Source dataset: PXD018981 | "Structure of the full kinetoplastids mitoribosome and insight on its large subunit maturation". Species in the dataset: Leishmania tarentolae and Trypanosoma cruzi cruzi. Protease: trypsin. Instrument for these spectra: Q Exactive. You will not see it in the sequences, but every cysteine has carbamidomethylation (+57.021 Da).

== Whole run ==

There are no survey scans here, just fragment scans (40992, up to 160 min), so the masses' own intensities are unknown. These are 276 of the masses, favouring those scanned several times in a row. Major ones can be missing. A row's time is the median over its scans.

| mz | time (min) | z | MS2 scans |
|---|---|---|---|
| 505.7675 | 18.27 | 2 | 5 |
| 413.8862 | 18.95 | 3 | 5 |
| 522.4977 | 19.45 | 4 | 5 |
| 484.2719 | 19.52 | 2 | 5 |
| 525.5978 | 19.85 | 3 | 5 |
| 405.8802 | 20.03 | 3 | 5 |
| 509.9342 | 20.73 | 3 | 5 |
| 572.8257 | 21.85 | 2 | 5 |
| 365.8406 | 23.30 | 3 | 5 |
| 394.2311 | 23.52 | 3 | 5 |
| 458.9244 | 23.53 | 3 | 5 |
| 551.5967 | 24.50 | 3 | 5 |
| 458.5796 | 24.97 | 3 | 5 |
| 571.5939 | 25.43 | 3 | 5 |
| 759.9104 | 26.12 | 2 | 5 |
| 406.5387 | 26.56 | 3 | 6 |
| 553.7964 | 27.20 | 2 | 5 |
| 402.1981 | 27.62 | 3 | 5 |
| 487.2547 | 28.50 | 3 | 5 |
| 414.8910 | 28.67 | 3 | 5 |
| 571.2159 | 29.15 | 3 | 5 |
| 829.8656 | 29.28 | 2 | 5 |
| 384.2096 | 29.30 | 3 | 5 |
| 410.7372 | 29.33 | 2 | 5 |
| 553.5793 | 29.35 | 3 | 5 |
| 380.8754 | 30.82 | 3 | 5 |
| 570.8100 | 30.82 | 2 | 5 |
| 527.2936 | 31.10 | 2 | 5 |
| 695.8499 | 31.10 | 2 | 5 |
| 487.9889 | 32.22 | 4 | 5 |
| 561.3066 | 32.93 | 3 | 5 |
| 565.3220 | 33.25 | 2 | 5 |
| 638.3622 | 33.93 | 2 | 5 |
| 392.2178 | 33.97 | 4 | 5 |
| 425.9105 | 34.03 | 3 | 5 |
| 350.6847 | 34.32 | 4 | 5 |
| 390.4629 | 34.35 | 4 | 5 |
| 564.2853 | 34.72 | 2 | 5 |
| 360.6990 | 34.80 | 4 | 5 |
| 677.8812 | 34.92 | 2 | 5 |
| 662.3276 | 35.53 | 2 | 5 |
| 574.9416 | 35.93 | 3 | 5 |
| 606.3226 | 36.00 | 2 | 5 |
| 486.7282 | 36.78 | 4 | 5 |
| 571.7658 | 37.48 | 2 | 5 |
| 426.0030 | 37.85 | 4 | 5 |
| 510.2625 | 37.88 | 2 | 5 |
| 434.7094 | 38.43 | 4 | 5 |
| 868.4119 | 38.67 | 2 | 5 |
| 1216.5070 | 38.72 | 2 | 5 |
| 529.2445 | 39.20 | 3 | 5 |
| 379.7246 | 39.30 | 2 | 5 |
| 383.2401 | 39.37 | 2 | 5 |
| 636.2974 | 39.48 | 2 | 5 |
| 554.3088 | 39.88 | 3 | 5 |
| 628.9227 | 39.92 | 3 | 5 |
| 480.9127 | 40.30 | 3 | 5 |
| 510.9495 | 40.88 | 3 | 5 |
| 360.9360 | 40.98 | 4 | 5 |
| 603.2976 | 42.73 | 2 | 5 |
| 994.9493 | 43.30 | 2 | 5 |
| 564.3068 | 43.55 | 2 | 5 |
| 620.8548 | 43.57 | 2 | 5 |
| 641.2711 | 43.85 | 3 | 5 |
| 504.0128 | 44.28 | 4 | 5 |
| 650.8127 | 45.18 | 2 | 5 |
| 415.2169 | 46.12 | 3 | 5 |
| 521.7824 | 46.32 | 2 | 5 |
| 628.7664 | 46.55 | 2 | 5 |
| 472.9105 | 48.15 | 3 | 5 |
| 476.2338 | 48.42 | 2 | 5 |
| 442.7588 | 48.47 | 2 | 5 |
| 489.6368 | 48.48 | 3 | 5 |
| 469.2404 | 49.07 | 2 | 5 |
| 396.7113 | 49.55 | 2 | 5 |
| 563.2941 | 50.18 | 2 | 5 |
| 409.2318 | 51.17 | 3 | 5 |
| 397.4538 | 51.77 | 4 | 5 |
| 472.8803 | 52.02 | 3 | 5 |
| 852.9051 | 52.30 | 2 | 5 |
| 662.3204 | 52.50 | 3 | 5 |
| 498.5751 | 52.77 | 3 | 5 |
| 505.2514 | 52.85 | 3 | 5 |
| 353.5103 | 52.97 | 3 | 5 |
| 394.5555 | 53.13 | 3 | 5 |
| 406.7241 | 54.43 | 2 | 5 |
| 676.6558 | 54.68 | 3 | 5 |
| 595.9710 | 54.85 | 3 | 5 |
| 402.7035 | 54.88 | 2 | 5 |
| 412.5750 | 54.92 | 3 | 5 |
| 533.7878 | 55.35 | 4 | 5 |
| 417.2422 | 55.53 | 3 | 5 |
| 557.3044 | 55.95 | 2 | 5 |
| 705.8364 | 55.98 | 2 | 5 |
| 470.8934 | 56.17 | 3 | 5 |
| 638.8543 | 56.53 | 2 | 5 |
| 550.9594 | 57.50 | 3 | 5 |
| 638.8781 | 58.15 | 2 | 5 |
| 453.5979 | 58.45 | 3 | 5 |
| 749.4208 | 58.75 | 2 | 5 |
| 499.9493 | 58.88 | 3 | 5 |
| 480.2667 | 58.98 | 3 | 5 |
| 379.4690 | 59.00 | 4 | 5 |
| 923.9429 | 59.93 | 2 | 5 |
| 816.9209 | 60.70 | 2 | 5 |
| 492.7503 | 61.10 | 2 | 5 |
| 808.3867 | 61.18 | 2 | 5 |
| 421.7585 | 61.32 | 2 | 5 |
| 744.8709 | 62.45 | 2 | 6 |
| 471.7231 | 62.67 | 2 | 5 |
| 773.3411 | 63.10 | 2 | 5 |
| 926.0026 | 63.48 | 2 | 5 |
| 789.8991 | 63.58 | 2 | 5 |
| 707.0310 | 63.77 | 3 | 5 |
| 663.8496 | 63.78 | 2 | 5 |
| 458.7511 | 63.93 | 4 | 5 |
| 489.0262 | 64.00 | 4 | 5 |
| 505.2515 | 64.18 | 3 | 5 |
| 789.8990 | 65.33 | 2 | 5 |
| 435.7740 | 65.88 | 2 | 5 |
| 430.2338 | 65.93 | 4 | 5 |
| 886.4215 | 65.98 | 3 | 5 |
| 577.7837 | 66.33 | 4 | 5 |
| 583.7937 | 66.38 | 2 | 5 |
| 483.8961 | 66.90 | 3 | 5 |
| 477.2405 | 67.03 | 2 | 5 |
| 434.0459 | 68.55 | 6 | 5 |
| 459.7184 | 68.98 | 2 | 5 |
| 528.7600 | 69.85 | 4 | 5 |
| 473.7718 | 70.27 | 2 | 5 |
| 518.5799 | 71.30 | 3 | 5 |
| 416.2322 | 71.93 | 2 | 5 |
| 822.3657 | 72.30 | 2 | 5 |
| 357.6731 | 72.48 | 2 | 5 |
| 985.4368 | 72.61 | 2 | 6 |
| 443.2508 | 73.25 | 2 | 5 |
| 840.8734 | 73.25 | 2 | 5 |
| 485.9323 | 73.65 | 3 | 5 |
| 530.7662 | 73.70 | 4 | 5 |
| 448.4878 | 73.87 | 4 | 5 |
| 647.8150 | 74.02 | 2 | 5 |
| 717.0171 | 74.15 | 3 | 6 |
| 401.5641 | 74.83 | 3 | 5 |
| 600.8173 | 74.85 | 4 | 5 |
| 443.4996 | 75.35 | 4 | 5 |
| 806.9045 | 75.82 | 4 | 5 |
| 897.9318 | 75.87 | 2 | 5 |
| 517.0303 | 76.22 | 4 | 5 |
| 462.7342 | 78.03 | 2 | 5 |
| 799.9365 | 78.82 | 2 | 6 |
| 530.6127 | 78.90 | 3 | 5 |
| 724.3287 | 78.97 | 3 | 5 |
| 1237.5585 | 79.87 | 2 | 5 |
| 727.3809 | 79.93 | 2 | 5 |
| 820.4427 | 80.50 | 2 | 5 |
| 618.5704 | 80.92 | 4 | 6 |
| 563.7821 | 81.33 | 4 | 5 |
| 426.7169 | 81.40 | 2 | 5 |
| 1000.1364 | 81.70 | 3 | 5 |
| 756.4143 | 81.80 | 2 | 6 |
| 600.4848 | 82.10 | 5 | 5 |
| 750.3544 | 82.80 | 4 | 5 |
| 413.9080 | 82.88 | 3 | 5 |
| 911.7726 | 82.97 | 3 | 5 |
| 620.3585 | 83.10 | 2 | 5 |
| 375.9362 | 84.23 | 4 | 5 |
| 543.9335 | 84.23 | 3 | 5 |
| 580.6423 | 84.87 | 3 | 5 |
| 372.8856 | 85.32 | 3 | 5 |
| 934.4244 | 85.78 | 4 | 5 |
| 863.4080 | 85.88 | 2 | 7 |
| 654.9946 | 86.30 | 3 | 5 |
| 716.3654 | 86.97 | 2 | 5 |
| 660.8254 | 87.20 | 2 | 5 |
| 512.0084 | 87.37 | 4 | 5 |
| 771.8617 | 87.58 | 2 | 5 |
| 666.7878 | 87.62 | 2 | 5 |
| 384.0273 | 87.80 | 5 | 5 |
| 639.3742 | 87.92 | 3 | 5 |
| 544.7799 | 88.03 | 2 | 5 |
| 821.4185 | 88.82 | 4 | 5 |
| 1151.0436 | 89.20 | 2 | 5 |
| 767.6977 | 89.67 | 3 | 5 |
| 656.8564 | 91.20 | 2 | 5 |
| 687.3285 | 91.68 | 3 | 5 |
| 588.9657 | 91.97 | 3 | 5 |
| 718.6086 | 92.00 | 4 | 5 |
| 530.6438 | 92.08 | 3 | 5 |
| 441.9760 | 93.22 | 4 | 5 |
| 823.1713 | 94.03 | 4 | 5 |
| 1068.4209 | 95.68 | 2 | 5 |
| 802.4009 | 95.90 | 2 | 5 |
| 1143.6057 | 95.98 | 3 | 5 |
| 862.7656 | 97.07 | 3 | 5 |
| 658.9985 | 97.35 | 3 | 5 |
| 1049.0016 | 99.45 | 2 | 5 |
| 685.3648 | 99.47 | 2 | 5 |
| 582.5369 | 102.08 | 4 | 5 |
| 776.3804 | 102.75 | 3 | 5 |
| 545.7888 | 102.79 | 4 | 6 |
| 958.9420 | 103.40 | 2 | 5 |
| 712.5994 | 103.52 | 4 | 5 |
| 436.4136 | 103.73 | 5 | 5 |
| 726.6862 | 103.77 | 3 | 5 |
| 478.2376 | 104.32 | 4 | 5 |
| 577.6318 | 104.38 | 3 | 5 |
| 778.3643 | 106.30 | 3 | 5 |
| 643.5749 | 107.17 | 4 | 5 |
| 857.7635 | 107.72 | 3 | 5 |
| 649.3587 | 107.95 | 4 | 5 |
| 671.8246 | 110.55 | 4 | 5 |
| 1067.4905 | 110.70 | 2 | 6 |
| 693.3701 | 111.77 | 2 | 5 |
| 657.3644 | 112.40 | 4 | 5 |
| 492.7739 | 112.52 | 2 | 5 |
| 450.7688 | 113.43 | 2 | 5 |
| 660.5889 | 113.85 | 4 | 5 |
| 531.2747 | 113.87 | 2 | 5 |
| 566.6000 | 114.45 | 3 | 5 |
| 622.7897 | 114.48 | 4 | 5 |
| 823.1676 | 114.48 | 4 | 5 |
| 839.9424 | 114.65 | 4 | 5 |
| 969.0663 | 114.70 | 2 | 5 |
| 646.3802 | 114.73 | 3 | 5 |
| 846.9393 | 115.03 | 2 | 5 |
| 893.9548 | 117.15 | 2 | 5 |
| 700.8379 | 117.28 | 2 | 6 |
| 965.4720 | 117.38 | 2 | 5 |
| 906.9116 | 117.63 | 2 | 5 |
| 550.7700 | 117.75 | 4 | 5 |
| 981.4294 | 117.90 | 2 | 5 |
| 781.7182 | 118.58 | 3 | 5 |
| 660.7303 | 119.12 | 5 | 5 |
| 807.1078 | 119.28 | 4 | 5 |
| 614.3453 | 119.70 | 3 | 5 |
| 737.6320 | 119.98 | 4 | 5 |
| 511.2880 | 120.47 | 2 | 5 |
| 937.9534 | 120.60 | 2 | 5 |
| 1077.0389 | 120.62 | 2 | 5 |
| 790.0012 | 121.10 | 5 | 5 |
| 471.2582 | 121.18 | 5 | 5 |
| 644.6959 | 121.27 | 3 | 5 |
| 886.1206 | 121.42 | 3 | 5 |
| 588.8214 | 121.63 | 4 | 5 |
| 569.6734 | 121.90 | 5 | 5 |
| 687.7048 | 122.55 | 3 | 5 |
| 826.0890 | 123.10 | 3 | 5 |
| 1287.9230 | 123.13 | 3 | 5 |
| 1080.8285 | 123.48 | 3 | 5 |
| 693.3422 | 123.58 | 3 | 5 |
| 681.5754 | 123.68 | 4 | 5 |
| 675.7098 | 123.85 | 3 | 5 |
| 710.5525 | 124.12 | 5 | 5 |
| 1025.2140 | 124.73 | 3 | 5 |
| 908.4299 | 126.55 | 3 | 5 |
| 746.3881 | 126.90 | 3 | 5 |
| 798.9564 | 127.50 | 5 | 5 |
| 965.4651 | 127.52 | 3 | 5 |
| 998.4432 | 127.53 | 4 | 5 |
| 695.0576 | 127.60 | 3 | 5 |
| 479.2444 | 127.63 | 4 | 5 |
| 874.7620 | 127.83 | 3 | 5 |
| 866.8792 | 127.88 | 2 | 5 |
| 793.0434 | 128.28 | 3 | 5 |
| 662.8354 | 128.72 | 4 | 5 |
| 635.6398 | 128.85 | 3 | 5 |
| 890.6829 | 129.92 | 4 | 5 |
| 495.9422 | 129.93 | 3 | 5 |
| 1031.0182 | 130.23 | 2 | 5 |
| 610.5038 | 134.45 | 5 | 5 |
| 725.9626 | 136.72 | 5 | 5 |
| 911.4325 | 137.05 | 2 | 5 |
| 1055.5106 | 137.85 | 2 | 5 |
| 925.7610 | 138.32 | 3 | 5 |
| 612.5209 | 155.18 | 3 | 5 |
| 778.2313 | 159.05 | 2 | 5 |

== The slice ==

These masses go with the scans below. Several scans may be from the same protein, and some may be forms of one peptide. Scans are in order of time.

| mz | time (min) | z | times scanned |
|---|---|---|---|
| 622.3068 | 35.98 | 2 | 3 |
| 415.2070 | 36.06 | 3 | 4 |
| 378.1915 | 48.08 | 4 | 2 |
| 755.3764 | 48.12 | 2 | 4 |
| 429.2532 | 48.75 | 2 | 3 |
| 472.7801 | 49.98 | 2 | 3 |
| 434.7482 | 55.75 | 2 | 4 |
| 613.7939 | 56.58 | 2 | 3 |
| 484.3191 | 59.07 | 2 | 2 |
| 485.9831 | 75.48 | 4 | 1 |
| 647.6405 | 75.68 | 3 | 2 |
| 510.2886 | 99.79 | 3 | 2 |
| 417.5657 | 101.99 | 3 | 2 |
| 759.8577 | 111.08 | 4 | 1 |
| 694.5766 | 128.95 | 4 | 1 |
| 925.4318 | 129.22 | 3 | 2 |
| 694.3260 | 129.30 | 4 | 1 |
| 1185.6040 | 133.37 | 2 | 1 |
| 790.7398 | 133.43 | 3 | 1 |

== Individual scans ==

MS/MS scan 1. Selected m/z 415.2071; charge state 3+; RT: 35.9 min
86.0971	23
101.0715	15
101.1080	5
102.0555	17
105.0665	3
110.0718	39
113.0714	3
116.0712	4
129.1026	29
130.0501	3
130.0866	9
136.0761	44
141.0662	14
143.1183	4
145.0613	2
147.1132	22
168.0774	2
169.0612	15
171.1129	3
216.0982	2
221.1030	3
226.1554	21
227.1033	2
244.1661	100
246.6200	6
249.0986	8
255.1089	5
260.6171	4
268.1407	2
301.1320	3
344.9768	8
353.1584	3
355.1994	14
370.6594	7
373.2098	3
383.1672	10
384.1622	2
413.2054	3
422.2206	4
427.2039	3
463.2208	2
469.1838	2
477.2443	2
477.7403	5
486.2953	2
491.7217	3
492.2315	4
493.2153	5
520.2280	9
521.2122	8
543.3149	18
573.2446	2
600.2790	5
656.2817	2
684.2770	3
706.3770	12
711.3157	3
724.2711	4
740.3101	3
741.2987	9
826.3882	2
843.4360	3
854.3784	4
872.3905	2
Assignments:
86.10: imm(L/I)
101.07: a1
101.11: imm(K)
102.06: imm(E)
110.07: imm(H)
129.10: y1-H2O
130.09: y1-NH3
136.08: imm(Y)
143.12: internal-GL-CO
145.06: internal-GS
147.11: y1
168.08: b2-H2O
169.06: b2-NH3
171.11: internal-GL
216.10: internal-SQ
226.16: y2-H2O
227.10: internal-EP
244.17: y2
255.11: b3-H2O
260.62: b5-H2O++
301.13: internal-HY
353.16: internal-SQH
355.20: y3-H2O
370.66: b7-H2O++
373.21: y3
383.17: b4-H2O
422.22: y7++
427.20: b8-H2O++
463.22: internal-YGLE
477.24: y8-H2O++
477.74: y8-NH3++
486.30: y4
491.72: b9-H2O++
520.23: b5-H2O
521.21: b5-NH3
543.31: y5
684.28: b6-NH3
706.38: y6
740.31: b7-H2O
741.30: b7-NH3
843.44: y7
854.38: b8-NH3
Rank 1: QGSQHYGLEPK [high, 99%]
Protein: Ribosomal protein L2, putative (LtaPh_0802700, A0A640KEJ0)

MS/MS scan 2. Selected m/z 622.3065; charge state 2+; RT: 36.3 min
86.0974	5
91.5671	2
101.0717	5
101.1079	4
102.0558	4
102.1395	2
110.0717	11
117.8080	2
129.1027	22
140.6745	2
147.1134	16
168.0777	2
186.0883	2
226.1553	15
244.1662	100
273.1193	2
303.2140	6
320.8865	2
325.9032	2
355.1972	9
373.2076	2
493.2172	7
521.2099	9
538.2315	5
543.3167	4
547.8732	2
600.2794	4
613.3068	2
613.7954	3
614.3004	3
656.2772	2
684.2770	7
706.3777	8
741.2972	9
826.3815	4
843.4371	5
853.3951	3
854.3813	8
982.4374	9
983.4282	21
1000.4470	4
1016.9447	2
Same neutral mass as scan 1, at another charge and at about the same time. Shared peaks include that scan's y1, y2, y3, y5, y6 and y7.
Assignments:
86.10: imm(L/I)
101.07: a1
101.11: imm(K)
102.06: imm(E)
110.07: imm(H)
129.10: y1-H2O
147.11: y1
168.08: b2-H2O
186.09: b2
226.16: y2-H2O
244.17: y2
273.12: b3
355.20: y3-H2O
373.21: y3
521.21: b5-NH3
538.23: b5
543.32: y5
613.31: parent-H2O++
613.80: parent-NH3++
614.30: parent-NH3++ iso1
684.28: b6-NH3
706.38: y6
741.30: b7-NH3
843.44: y7
853.40: b8-H2O
854.38: b8-NH3
982.44: b9-H2O
983.43: b9-NH3
1000.45: b9
Rank 1: QGSQHYGLEPK [high, 99%]
Protein: Ribosomal protein L2, putative (LtaPh_0802700, A0A640KEJ0)

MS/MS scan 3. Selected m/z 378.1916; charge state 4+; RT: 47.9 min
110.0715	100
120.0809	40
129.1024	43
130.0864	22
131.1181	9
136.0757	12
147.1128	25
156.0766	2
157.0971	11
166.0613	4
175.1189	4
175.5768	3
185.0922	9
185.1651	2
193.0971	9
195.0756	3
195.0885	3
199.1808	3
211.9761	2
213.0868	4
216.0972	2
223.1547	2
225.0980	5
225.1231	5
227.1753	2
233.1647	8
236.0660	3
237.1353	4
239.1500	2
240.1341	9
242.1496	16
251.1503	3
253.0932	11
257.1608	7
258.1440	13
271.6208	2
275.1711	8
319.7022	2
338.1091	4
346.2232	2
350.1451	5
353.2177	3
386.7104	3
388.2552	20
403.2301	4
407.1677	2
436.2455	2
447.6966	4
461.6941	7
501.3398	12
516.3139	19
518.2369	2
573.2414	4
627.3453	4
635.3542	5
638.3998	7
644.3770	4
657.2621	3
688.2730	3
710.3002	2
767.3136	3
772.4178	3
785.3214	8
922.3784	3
Assignments:
110.07: imm(H)
129.10: y1-H2O
130.09: y1-NH3
136.08: imm(Y)
147.11: y1
157.10: a2
185.09: b2
195.09: internal-HG
199.18: internal-IL-CO
213.09: internal-PD
216.10: internal-SQ
223.15: internal-HI-CO
225.10: internal-DH-CO
227.18: internal-IL
242.15: internal-LQ
251.15: internal-HI
253.09: internal-DH
257.16: y2-H2O
258.14: y2-NH3
275.17: y2
319.70: y5++
350.15: internal-PDH
388.26: y3
407.17: internal-PDHG
501.34: y4
638.40: y5
657.26: b6
Rank 1: SPDHGYSQHILQK [high, 99%]
Protein: Ribosomal protein L2, putative (LtaPh_0802700, A0A640KEJ0)

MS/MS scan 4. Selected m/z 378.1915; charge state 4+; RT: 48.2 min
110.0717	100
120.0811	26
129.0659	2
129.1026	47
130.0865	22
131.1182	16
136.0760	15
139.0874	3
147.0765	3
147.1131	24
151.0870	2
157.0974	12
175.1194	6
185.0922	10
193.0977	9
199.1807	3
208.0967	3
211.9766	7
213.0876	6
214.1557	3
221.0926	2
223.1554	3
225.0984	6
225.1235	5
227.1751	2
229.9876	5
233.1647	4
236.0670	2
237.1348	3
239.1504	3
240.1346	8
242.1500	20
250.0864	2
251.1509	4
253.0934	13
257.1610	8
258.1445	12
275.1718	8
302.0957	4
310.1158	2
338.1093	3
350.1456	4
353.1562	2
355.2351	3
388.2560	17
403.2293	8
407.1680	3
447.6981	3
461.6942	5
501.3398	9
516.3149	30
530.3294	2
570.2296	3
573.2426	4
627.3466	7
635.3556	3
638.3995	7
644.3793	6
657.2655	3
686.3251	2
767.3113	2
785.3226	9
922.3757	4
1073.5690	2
The same precursor as scan 3 and at about the same time. The peaks in common include scan 3's b2, b6, y1, y2, y3, y4 and y5.
Assignments:
110.07: imm(H)
129.10: y1-H2O
130.09: y1-NH3
136.08: imm(Y)
147.11: y1
157.10: a2
185.09: b2
193.10: internal-GY-CO
199.18: internal-IL-CO
213.09: internal-PD
214.16: internal-LQ-CO
221.09: internal-GY
223.16: internal-HI-CO
225.10: internal-DH-CO
227.18: internal-IL
242.15: internal-LQ
251.15: internal-HI
253.09: internal-DH
257.16: y2-H2O
258.14: y2-NH3
275.17: y2
310.12: internal-DHG
350.15: internal-PDH
353.16: internal-SQH
355.24: internal-ILQ
388.26: y3
407.17: internal-PDHG
501.34: y4
570.23: internal-PDHGY
638.40: y5
657.27: b6
1073.57: y9
Rank 1: SPDHGYSQHILQK [high, 99%]
Protein: Ribosomal protein L2, putative (LtaPh_0802700, A0A640KEJ0)

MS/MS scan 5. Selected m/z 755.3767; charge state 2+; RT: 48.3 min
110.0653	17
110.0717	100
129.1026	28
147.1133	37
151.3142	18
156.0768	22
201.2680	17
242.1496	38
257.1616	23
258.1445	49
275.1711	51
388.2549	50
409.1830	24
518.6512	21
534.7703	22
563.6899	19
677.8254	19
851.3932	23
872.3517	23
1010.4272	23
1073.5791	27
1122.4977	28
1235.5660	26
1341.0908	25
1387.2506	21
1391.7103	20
The same neutral mass as scan 3, at another charge and at about the same time. Recurring here: that scan's y1, y2 and y3.
Assignments:
110.07: imm(H)
129.10: y1-H2O
147.11: y1
242.15: internal-LQ
257.16: y2-H2O
258.14: y2-NH3
275.17: y2
388.25: y3
872.35: b8
1073.58: y9
1122.50: b10
1235.57: b11
Rank 1: SPDHGYSQHILQK [fairly high, 90%]
Protein: Ribosomal protein L2, putative (LtaPh_0802700, A0A640KEJ0)

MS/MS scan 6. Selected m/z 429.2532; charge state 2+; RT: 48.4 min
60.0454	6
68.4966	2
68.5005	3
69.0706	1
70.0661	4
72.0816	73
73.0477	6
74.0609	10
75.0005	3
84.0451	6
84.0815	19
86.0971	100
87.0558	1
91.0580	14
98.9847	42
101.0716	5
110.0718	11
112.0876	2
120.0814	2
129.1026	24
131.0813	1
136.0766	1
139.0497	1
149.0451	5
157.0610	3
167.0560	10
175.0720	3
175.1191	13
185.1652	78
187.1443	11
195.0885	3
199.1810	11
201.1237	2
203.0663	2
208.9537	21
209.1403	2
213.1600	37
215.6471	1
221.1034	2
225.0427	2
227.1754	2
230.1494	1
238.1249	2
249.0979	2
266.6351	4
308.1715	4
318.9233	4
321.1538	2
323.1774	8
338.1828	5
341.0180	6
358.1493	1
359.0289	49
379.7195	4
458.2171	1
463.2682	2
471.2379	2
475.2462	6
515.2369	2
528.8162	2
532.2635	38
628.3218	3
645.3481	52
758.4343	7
Assignments:
72.08: imm(V)
86.10: imm(L/I)
110.07: imm(H)
112.09: imm(R-NH3)
136.08: imm(Y)
175.12: y1
185.17: a2
195.09: internal-GH
199.18: internal-LL-CO
213.16: b2
227.18: internal-LL
266.64: y4++
308.17: internal-LGH
321.15: y2-NH3
323.18: y5++
338.18: y2
358.15: internal-GHY
379.72: y6++
458.22: y3-NH3
471.24: internal-LGHY
475.25: y3
515.24: y4-NH3
532.26: y4
628.32: y5-NH3
645.35: y5
758.43: y6
Rank 1: VLLGHYR [high, 99%]
Protein: Ribosomal protein L2, putative (LtaPh_0802700, A0A640KEJ0)

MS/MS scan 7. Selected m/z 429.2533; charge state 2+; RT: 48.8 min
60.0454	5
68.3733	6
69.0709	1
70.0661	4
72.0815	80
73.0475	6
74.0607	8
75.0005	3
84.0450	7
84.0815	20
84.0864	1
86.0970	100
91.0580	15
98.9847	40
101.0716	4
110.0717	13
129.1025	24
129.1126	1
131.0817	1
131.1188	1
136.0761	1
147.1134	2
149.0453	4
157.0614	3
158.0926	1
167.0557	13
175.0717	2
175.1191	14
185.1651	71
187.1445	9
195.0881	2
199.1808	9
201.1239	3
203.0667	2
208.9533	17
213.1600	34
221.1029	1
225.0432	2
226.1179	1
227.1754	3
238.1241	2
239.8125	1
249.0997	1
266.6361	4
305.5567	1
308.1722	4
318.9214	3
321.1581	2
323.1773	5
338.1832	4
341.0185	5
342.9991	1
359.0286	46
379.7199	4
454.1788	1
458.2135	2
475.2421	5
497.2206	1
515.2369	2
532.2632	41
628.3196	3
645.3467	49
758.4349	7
Same precursor as scan 6 and at about the same time. The peaks in common include that scan's y2, y3, y4, y4++, y5, y5++, y6 and y6++.
Assignments:
72.08: imm(V)
86.10: imm(L/I)
110.07: imm(H)
129.11: imm(R)
136.08: imm(Y)
158.09: y1-NH3
175.12: y1
185.17: a2
195.09: internal-GH
199.18: internal-LL-CO
213.16: b2
227.18: internal-LL
266.64: y4++
308.17: internal-LGH
321.16: y2-NH3
323.18: y5++
338.18: y2
379.72: y6++
458.21: y3-NH3
475.24: y3
515.24: y4-NH3
532.26: y4
628.32: y5-NH3
645.35: y5
758.43: y6
Rank 1: VLLGHYR [high, 99%]
Protein: Ribosomal protein L2, putative (LtaPh_0802700, A0A640KEJ0)

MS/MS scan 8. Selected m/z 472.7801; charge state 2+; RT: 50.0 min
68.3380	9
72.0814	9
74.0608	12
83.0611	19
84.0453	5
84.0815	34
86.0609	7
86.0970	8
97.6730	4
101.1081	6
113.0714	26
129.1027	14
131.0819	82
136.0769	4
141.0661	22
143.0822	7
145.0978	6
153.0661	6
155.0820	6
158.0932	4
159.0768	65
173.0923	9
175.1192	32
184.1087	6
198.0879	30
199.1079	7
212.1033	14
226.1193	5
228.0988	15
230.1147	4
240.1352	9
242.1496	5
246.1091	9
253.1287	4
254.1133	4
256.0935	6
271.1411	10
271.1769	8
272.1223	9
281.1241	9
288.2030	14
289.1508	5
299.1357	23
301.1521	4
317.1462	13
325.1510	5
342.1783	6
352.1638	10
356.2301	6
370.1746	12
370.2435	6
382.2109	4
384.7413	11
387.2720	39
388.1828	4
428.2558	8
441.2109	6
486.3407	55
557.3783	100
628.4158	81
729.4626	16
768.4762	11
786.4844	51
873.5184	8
Assignments:
72.08: imm(V)
74.06: imm(T)
86.10: imm(L/I)
131.08: a2
141.07: b2-H2O
143.08: internal-AA
145.10: internal-TA-CO
155.08: internal-TA-H2O
158.09: y1-NH3
159.08: b2
173.09: internal-TA
175.12: y1
198.09: b3-H2O
212.10: internal-GTA-H2O
228.10: internal-SGT-H2O
230.11: internal-GTA
242.15: internal-AAV
246.11: internal-SGT
271.18: y2-NH3
288.20: y2
289.15: a4
299.14: b4-H2O
301.15: internal-GTAA
317.15: b4
356.23: y7-H2O++
370.17: b5-H2O
370.24: y3-NH3
384.74: y8-H2O++
387.27: y3
388.18: b5
428.26: y9-H2O++
441.21: b6-H2O
486.34: y4
557.38: y5
628.42: y6
729.46: y7
768.48: y8-H2O
786.48: y8
873.52: y9
Rank 1: ASGTAAVVLR [high, 99%]
Protein: Ribosomal protein L2, putative (LtaPh_0802700, A0A640KEJ0)

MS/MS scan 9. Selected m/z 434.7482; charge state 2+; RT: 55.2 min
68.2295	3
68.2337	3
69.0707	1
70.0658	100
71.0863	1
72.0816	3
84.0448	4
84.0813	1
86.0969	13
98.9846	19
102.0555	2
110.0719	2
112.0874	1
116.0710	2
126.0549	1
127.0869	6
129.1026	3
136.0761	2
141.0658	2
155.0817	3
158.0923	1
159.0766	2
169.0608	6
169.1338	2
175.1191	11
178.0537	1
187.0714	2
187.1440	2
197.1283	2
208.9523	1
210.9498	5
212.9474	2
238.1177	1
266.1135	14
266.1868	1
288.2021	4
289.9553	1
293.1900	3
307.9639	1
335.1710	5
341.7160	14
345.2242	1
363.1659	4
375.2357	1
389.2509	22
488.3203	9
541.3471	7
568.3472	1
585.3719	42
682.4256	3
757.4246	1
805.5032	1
Assignments:
70.07: imm(P)
72.08: imm(V)
84.04: imm(E-H2O)
86.10: imm(L/I)
102.06: a1
112.09: imm(R-NH3)
127.09: internal-GP-CO
155.08: internal-GP
158.09: y1-NH3
159.08: a2
169.06: b2-H2O
169.13: internal-PV-CO
175.12: y1
187.07: b2
197.13: internal-PV
266.11: b3-H2O
288.20: y2
293.19: y5++
341.72: y6++
363.17: b4-H2O
389.25: y3
488.32: y4
568.35: y5-NH3
585.37: y5
682.43: y6
Rank 1: EGPPVTLR [high, 99%]
Protein: Ribosomal protein L2, putative (LtaPh_0802700, A0A640KEJ0)

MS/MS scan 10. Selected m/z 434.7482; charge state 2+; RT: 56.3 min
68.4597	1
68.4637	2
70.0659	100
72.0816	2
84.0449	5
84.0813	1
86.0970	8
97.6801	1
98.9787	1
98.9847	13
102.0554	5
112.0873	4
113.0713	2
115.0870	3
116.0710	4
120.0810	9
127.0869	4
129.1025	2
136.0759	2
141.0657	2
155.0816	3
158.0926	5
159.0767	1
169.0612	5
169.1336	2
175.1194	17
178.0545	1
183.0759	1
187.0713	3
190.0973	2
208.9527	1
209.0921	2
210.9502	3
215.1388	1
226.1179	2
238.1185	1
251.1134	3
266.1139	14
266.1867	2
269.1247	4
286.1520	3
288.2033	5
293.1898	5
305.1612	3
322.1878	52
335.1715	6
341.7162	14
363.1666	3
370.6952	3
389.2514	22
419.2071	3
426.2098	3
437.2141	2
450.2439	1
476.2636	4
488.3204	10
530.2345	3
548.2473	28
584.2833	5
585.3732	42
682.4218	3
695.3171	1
Same precursor as scan 9. Shared peaks include that scan's y1, y2, y3, y4, y5, y5++, y6 and y6++.
Assignments:
70.07: imm(P)
72.08: imm(V)
84.04: imm(E-H2O)
86.10: imm(L/I)
102.06: a1
112.09: imm(R-NH3)
127.09: internal-GP-CO
155.08: internal-GP
158.09: y1-NH3
159.08: a2
169.06: b2-H2O
175.12: y1
187.07: b2
215.14: internal-TL
266.11: b3-H2O
288.20: y2
293.19: y5++
341.72: y6++
363.17: b4-H2O
389.25: y3
488.32: y4
585.37: y5
682.42: y6
Rank 1: EGPPVTLR [high, 99%]
Protein: Ribosomal protein L2, putative (LtaPh_0802700, A0A640KEJ0)

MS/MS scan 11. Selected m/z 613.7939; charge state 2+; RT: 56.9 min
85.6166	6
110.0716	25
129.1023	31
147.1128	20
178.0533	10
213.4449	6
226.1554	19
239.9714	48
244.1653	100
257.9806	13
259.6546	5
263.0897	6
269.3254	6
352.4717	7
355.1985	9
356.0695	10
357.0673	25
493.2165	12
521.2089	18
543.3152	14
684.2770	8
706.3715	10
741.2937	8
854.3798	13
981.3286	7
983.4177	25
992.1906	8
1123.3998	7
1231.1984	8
Compared with scan 2, the neutral mass is about 17.03 Da lighter. Recurring here: scan 2's y1, y2, y5 and y6. Moved by the same mass: that scan's b5 to 521.21, b9 to 983.42.
Assignments:
110.07: imm(H)
129.10: y1-H2O
147.11: y1
226.16: y2-H2O
244.17: y2
355.20: y3-H2O
493.22: a5
521.21: b5
543.32: y5
684.28: b6
706.37: y6
741.29: b7
854.38: b8
983.42: b9
Rank 1: (pyro)-QGSQHYGLEPK [high, 99%]
Protein: Ribosomal protein L2, putative (LtaPh_0802700, A0A640KEJ0)

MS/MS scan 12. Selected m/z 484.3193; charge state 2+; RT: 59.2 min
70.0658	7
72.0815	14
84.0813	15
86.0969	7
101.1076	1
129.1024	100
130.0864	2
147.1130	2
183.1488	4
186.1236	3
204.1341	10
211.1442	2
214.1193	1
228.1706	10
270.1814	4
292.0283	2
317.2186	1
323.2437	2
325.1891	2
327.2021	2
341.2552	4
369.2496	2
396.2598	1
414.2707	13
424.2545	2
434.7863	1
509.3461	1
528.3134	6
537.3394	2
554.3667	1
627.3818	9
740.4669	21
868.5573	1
Assignments:
70.07: imm(P)
72.08: imm(V)
84.08: imm(K-NH3)
86.10: imm(L/I)
101.11: imm(K)
129.10: y1-H2O
130.09: y1-NH3
147.11: y1
186.12: y2-H2O
204.13: y2
211.14: b2-NH3
214.12: internal-VN
228.17: b2
317.22: y3
323.24: b3-H2O
325.19: internal-NPI
327.20: internal-LVN
341.26: b3
396.26: y4-H2O
414.27: y4
424.25: internal-LVNP
434.79: y8++
528.31: y5
537.34: b5-NH3
554.37: b5
627.38: y6
740.47: y7
868.56: y8
Rank 1: VKLVNPIGK [high, 99%]
Protein: Ribosomal protein L2, putative (LtaPh_0802700, A0A640KEJ0)

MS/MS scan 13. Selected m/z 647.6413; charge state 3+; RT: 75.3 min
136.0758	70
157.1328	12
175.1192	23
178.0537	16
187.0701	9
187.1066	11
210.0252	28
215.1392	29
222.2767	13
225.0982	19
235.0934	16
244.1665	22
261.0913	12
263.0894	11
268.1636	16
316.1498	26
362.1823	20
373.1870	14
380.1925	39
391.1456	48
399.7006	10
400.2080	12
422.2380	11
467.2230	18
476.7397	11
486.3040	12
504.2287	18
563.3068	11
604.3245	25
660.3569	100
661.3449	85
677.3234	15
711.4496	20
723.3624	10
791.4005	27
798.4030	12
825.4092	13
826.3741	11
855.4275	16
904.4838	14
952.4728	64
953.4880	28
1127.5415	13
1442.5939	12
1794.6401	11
Assignments:
136.08: imm(Y)
175.12: y1
187.11: internal-SV
215.14: a2
225.10: internal-HS
261.09: internal-EM
316.15: internal-SVE
362.18: b3-H2O
373.19: internal-VIC
380.19: b3
399.70: y7++
467.22: b4
476.74: y9++
604.32: y5
661.34: y6
677.32: b6-H2O
798.40: y7
826.37: b7
855.43: y8
952.47: y9
Rank 1: EIHSVEMYPGHGGVICR [low, 50%] / ELHSVEMYPGHGGVICR [low, 50%]
Protein: Ribosomal protein L2, putative (LtaPh_0802700, A0A640KEJ0)

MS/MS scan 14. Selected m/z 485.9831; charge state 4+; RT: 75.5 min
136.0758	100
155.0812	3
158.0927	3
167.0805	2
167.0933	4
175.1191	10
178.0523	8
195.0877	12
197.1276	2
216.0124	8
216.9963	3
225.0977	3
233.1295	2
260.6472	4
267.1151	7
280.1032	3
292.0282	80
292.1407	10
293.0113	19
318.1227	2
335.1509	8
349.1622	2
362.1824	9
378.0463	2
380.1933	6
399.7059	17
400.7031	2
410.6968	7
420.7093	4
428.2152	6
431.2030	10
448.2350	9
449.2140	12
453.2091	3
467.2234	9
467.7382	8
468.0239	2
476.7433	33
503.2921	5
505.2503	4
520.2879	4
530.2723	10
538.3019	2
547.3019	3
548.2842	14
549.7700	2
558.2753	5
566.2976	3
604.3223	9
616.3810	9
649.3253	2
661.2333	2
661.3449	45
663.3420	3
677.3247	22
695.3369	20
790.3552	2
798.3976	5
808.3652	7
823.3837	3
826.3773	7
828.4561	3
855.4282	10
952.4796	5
Assignments:
136.08: imm(Y)
155.08: internal-PG
158.09: y1-NH3
167.09: internal-GH-CO
175.12: y1
195.09: internal-GH
225.10: internal-HS
292.14: internal-PGH
318.12: y2-NH3
335.15: y2
349.16: internal-PGHG
362.18: b3-H2O
380.19: b3
399.71: y7++
428.22: y8++
431.20: y3-NH3
448.24: y3
449.21: b4-H2O
453.21: internal-HSVE
467.22: b4
476.74: y9++
505.25: internal-PGHGGV
530.27: y4-NH3
538.30: a5
547.30: y4
548.28: b5-H2O
558.28: y10++
566.30: b5
604.32: y5
661.34: y6
677.32: b6-H2O
695.34: b6
798.40: y7
808.37: b7-H2O
826.38: b7
855.43: y8
952.48: y9
Rank 1: EIHSVEMYPGHGGVICR [low, 50%] / ELHSVEMYPGHGGVICR [low, 50%]
Protein: Ribosomal protein L2, putative (LtaPh_0802700, A0A640KEJ0)

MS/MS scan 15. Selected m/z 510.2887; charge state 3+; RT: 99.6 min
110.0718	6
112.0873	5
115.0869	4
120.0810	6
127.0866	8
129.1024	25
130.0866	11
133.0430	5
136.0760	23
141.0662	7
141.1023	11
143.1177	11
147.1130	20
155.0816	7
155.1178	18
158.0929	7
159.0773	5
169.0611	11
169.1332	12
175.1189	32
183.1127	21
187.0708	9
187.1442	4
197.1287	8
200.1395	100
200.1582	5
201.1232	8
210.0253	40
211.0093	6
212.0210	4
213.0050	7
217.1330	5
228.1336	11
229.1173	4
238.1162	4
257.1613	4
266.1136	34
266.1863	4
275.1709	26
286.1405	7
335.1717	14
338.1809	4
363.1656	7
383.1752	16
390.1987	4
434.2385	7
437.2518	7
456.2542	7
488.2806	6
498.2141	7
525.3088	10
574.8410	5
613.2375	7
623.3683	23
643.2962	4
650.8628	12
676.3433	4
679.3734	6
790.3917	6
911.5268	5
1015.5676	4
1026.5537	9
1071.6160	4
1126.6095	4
Relative to scan 9, the neutral mass is about 660.36 Da heavier. Recurring here: that scan's b2 and y1. Shifted by that mass, divided by the ion's charge: scan 9's y5++ to 623.37 (y10++ here).
Assignments:
112.09: imm(R-NH3)
136.08: imm(Y)
158.09: y1-NH3
159.08: a2
169.06: b2-H2O
175.12: y1
187.07: b2
257.16: y2-NH3
266.11: b3-H2O
363.17: b4-H2O
437.25: y3
525.31: y8++
574.84: y9++
623.37: y10++
679.37: y5
Rank 1: EGPPVTLRLEYVR [high, 98%]
Protein: Ribosomal protein L2, putative (LtaPh_0802700, A0A640KEJ0)

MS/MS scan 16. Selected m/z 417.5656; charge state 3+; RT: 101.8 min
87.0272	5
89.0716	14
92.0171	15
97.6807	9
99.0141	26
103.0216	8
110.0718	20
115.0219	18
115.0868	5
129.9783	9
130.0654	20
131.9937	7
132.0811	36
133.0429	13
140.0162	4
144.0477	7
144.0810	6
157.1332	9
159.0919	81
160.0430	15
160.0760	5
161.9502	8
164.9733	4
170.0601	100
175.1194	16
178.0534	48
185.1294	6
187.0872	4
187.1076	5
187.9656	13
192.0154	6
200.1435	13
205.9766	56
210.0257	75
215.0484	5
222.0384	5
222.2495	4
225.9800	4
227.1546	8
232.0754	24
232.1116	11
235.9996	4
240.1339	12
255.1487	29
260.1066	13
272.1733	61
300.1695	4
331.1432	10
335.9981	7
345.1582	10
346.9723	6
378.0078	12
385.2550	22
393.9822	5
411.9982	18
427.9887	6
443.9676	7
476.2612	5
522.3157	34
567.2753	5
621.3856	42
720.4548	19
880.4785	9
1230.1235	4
Assignments:
110.07: imm(H)
133.04: imm(C(cam))
159.09: imm(W)
175.12: y1
255.15: y2-NH3
272.17: y2
300.17: b2
331.14: internal-ACV
345.16: internal-LAC
385.26: y3
476.26: y8++
522.32: y4
621.39: y5
720.45: y6
880.48: y7
Rank 1: WLACVVHIPR [high, 99%]
Protein: Ribosomal protein L2, putative (LtaPh_0802700, A0A640KEJ0)

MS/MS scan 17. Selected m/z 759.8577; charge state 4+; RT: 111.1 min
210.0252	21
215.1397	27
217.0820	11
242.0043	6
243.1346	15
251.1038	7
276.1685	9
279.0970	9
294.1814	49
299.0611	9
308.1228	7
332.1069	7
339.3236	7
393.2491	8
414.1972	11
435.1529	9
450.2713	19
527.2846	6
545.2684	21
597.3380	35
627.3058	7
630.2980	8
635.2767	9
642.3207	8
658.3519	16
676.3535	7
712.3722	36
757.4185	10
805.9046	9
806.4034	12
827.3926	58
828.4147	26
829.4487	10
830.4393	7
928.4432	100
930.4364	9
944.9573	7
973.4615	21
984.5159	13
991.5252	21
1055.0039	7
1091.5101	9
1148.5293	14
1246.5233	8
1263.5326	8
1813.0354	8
Assignments:
215.14: a2
217.08: internal-DT
243.13: b2
251.10: internal-YD-CO
276.17: y2-H2O
279.10: internal-YD
294.18: y2
332.11: internal-TDD
393.25: y3
414.20: y7++
435.15: internal-DDFG
450.27: y4
527.28: b5
597.34: y5
630.30: b16+++
642.32: b6
712.37: y6
805.90: b14++
806.40: b14++ iso1
827.39: y7
928.44: y8
944.96: b16++
973.46: b17++
984.52: b9
1055.00: b18++
1091.51: y9
1148.53: y10
1246.52: y11-NH3
1263.53: y11
Rank 1: LEAGRDTQLKHTEMYDGYTDDFGVFK [high, 99%]
Protein: Ribosomal protein L2, putative (LtaPh_0802700, A0A640KEJ0)

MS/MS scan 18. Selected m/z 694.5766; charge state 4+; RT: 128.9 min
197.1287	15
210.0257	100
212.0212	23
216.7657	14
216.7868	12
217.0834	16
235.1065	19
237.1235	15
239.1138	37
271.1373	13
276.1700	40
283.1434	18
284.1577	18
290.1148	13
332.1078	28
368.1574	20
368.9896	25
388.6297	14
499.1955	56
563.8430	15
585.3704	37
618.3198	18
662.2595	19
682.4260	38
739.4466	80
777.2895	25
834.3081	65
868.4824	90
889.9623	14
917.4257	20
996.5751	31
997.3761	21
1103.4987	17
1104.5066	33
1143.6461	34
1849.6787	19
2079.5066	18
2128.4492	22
Assignments:
197.13: internal-PV
217.08: internal-TD
239.11: b2
276.17: internal-FK
332.11: internal-TDD
368.16: b3
499.20: b4
585.37: y5
662.26: b5
682.43: y6
739.45: y7
777.29: b6
834.31: b7
868.48: y8
996.58: y9
997.38: b8
1143.65: y10
Rank 1: HTEMYDGYTDDFGVFKEGPPVTLR isolated at M+1 [high, 99%]
Protein: Ribosomal protein L2, putative (LtaPh_0802700, A0A640KEJ0)

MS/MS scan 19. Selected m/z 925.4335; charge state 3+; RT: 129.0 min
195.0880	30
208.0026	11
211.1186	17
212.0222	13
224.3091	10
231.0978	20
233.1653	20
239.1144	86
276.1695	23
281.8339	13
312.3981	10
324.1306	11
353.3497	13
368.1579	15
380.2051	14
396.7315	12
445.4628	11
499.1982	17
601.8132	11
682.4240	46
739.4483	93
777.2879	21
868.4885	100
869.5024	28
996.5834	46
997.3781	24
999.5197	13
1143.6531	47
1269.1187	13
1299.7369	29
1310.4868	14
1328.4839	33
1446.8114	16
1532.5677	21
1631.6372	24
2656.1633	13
Assignments:
211.12: a2
231.10: internal-TE
239.11: b2
276.17: internal-FK
368.16: b3
499.20: b4
682.42: y6
739.45: y7
777.29: b6
868.49: y8
996.58: y9
997.38: b8
1143.65: y10
1299.74: y12
1328.48: b11
1446.81: y13
1532.57: b13
1631.64: b14
Rank 1: HTEMYDGYTDDFGVFKEGPPVTLR [high, 99%]
Protein: Ribosomal protein L2, putative (LtaPh_0802700, A0A640KEJ0)

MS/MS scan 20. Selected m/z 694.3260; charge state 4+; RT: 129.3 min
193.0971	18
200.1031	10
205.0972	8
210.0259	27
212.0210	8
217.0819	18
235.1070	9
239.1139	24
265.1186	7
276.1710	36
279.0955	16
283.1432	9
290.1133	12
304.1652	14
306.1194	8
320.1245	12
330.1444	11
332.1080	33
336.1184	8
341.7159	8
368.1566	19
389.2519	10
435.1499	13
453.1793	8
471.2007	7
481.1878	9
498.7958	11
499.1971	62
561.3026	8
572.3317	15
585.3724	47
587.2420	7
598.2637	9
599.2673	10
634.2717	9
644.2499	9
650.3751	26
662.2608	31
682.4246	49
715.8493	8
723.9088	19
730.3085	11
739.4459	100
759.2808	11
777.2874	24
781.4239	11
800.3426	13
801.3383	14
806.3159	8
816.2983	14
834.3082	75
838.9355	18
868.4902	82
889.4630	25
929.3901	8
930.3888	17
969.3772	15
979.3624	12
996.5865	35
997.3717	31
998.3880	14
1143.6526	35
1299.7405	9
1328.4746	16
Same neutral mass as scan 19, at another charge and at about the same time. Shared peaks include that scan's b8, b11, y6, y7, y8, y9, y10 and y12.
Assignments:
205.10: internal-FG
217.08: internal-TD
239.11: b2
265.12: internal-YT
276.17: internal-FK
279.10: internal-YD
304.17: internal-FGV
320.12: internal-DFG
332.11: internal-TDD
336.12: internal-YDG
341.72: y6++
368.16: b3
389.25: y3
435.15: internal-DDFG
471.20: a4
481.19: b4-H2O
498.80: y9++
499.20: b4
572.33: y10++
585.37: y5
644.25: b5-H2O
650.38: y12++
662.26: b5
682.42: y6
723.91: y13++
739.45: y7
759.28: b6-H2O
777.29: b6
781.42: y14++
806.32: a7
816.30: b7-H2O
834.31: b7
838.94: y15++
868.49: y8
889.46: y16++
969.38: a8
979.36: b8-H2O
996.59: y9
997.37: b8
1143.65: y10
1299.74: y12
1328.47: b11
Rank 1: HTEMYDGYTDDFGVFKEGPPVTLR [high, 99%]
Protein: Ribosomal protein L2, putative (LtaPh_0802700, A0A640KEJ0)

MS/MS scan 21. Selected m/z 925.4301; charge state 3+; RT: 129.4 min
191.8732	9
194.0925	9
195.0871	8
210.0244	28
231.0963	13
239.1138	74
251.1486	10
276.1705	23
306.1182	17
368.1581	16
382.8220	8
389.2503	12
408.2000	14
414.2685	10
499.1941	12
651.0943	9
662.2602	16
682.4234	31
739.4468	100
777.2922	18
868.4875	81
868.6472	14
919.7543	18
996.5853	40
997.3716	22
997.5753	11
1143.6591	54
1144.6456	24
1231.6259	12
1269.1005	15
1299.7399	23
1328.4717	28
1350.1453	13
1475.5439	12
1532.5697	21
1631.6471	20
The same neutral mass as scan 20, at another charge and at about the same time. The peaks in common include that scan's b11, y3, y6, y7, y8, y9, y10 and y12.
Assignments:
231.10: internal-TE
239.11: b2
276.17: internal-FK
368.16: b3
389.25: y3
499.19: b4
662.26: b5
682.42: y6
739.45: y7
777.29: b6
868.49: y8
919.75: parent-NH3+++
996.59: y9
997.37: b8
1143.66: y10
1299.74: y12
1328.47: b11
1475.54: b12
1532.57: b13
1631.65: b14
Rank 1: HTEMYDGYTDDFGVFKEGPPVTLR [high, 99%]
Protein: Ribosomal protein L2, putative (LtaPh_0802700, A0A640KEJ0)

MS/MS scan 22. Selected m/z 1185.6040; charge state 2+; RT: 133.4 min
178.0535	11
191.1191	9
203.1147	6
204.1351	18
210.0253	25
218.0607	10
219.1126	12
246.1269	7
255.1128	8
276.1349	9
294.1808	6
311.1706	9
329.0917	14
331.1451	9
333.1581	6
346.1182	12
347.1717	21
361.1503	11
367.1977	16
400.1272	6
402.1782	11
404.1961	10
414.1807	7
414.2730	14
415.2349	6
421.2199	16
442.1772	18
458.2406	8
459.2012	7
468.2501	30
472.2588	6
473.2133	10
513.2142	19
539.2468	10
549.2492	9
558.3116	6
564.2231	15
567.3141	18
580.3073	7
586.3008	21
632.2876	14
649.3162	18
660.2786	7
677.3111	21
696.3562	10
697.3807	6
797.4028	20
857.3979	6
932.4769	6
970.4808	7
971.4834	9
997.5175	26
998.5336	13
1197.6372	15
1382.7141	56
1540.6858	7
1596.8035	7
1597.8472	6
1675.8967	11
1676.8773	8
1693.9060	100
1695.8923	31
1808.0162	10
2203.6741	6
Assignments:
191.12: a2
204.14: y2
218.06: internal-GC
219.11: b2
276.13: internal-FQ
331.15: internal-GCL
333.16: internal-FQG
346.12: internal-QGC
347.17: b3
367.20: y3
404.20: b4
459.20: internal-QGCL
468.25: y4
564.22: b5
567.31: y5
649.32: a6
660.28: b6-NH3
677.31: b6
696.36: y6
797.40: y7
857.40: b8-H2O
970.48: b9-H2O
971.48: b9-H2O iso1
997.52: y9
1197.64: y11
1382.71: y13
1675.90: y16-H2O
1676.88: y16-NH3
1693.91: y16
Rank 1: AFQGCLPTIGQTVSLTEVTYGK [high, 99%]
Protein: Ribosomal protein L2, putative (LtaPh_0802700, A0A640KEJ0)

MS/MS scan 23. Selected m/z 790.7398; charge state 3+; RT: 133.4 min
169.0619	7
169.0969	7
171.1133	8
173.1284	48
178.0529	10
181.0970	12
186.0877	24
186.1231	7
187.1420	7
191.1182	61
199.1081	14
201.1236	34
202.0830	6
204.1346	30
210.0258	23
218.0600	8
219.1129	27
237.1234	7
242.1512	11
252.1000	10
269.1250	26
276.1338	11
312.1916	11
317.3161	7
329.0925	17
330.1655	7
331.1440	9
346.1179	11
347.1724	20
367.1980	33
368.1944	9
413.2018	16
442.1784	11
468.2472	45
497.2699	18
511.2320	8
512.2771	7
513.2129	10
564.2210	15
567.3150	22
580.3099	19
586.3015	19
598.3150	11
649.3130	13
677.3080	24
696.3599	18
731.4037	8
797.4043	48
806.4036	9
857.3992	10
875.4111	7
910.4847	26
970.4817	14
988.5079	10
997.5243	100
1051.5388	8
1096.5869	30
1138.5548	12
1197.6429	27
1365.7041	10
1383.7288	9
Same neutral mass as scan 22, in a different charge state and at about the same time. Shared peaks include that scan's y2, y3, y4, y5, y6, y7, y9 and y11.
Assignments:
171.11: internal-IG
173.13: internal-TV-CO
181.10: internal-PT-H2O
186.09: internal-QG
186.12: y2-H2O
191.12: a2
199.11: internal-PT
201.12: internal-TV
204.13: y2
218.06: internal-GC
219.11: b2
276.13: internal-FQ
312.19: internal-LPT
330.17: internal-TEV
331.14: internal-GCL
346.12: internal-QGC
347.17: b3
367.20: y3
468.25: y4
497.27: internal-PTIGQ
564.22: b5
567.32: y5
649.31: a6
677.31: b6
696.36: y6
797.40: y7
857.40: b8-H2O
875.41: b8
910.48: y8
970.48: b9-H2O
997.52: y9
1096.59: y10
1197.64: y11
1365.70: y13-NH3
Rank 1: AFQGCLPTIGQTVSLTEVTYGK [high, 99%]
Protein: Ribosomal protein L2, putative (LtaPh_0802700, A0A640KEJ0)

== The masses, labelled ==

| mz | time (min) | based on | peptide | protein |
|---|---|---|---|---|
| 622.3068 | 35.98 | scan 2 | QGSQHYGLEPK | Ribosomal protein L2, putative (A0A640KEJ0) |
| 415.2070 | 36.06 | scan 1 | QGSQHYGLEPK | Ribosomal protein L2, putative (A0A640KEJ0) |
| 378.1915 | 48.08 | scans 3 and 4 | SPDHGYSQHILQK | Ribosomal protein L2, putative (A0A640KEJ0) |
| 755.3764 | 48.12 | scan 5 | SPDHGYSQHILQK | Ribosomal protein L2, putative (A0A640KEJ0) |
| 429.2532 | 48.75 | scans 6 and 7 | VLLGHYR | Ribosomal protein L2, putative (A0A640KEJ0) |
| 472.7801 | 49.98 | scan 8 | ASGTAAVVLR | Ribosomal protein L2, putative (A0A640KEJ0) |
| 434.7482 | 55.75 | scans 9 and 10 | EGPPVTLR | Ribosomal protein L2, putative (A0A640KEJ0) |
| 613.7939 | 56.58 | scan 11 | (pyro)-QGSQHYGLEPK | Ribosomal protein L2, putative (A0A640KEJ0) |
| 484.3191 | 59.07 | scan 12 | VKLVNPIGK | Ribosomal protein L2, putative (A0A640KEJ0) |
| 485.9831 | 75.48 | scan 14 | EIHSVEMYPGHGGVICR (I or L uncertain) | Ribosomal protein L2, putative (A0A640KEJ0) |
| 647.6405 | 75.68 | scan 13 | EIHSVEMYPGHGGVICR (I or L uncertain) | Ribosomal protein L2, putative (A0A640KEJ0) |
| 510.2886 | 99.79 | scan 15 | EGPPVTLRLEYVR | Ribosomal protein L2, putative (A0A640KEJ0) |
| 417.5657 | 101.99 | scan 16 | WLACVVHIPR | Ribosomal protein L2, putative (A0A640KEJ0) |
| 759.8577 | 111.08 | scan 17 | LEAGRDTQLKHTEMYDGYTDDFGVFK | Ribosomal protein L2, putative (A0A640KEJ0) |
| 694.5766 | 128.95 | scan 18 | HTEMYDGYTDDFGVFKEGPPVTLR isolated at M+1 | Ribosomal protein L2, putative (A0A640KEJ0) |
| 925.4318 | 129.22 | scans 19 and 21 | HTEMYDGYTDDFGVFKEGPPVTLR | Ribosomal protein L2, putative (A0A640KEJ0) |
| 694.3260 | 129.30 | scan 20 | HTEMYDGYTDDFGVFKEGPPVTLR | Ribosomal protein L2, putative (A0A640KEJ0) |
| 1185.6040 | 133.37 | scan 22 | AFQGCLPTIGQTVSLTEVTYGK | Ribosomal protein L2, putative (A0A640KEJ0) |
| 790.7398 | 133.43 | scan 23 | AFQGCLPTIGQTVSLTEVTYGK | Ribosomal protein L2, putative (A0A640KEJ0) |

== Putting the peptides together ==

- Scans 1, 2, 3, 4, 5, 6, 7, 8, 9, 10, 11, 12, 13, 14, 15, 16, 17, 18, 19, 20, 21, 22 and 23: 12 peptides of Ribosomal protein L2, putative (LtaPh_0802700, A0A640KEJ0). These scans cover residues 61-132, 175-181, 205-214 and 247-295 of its 427 residues.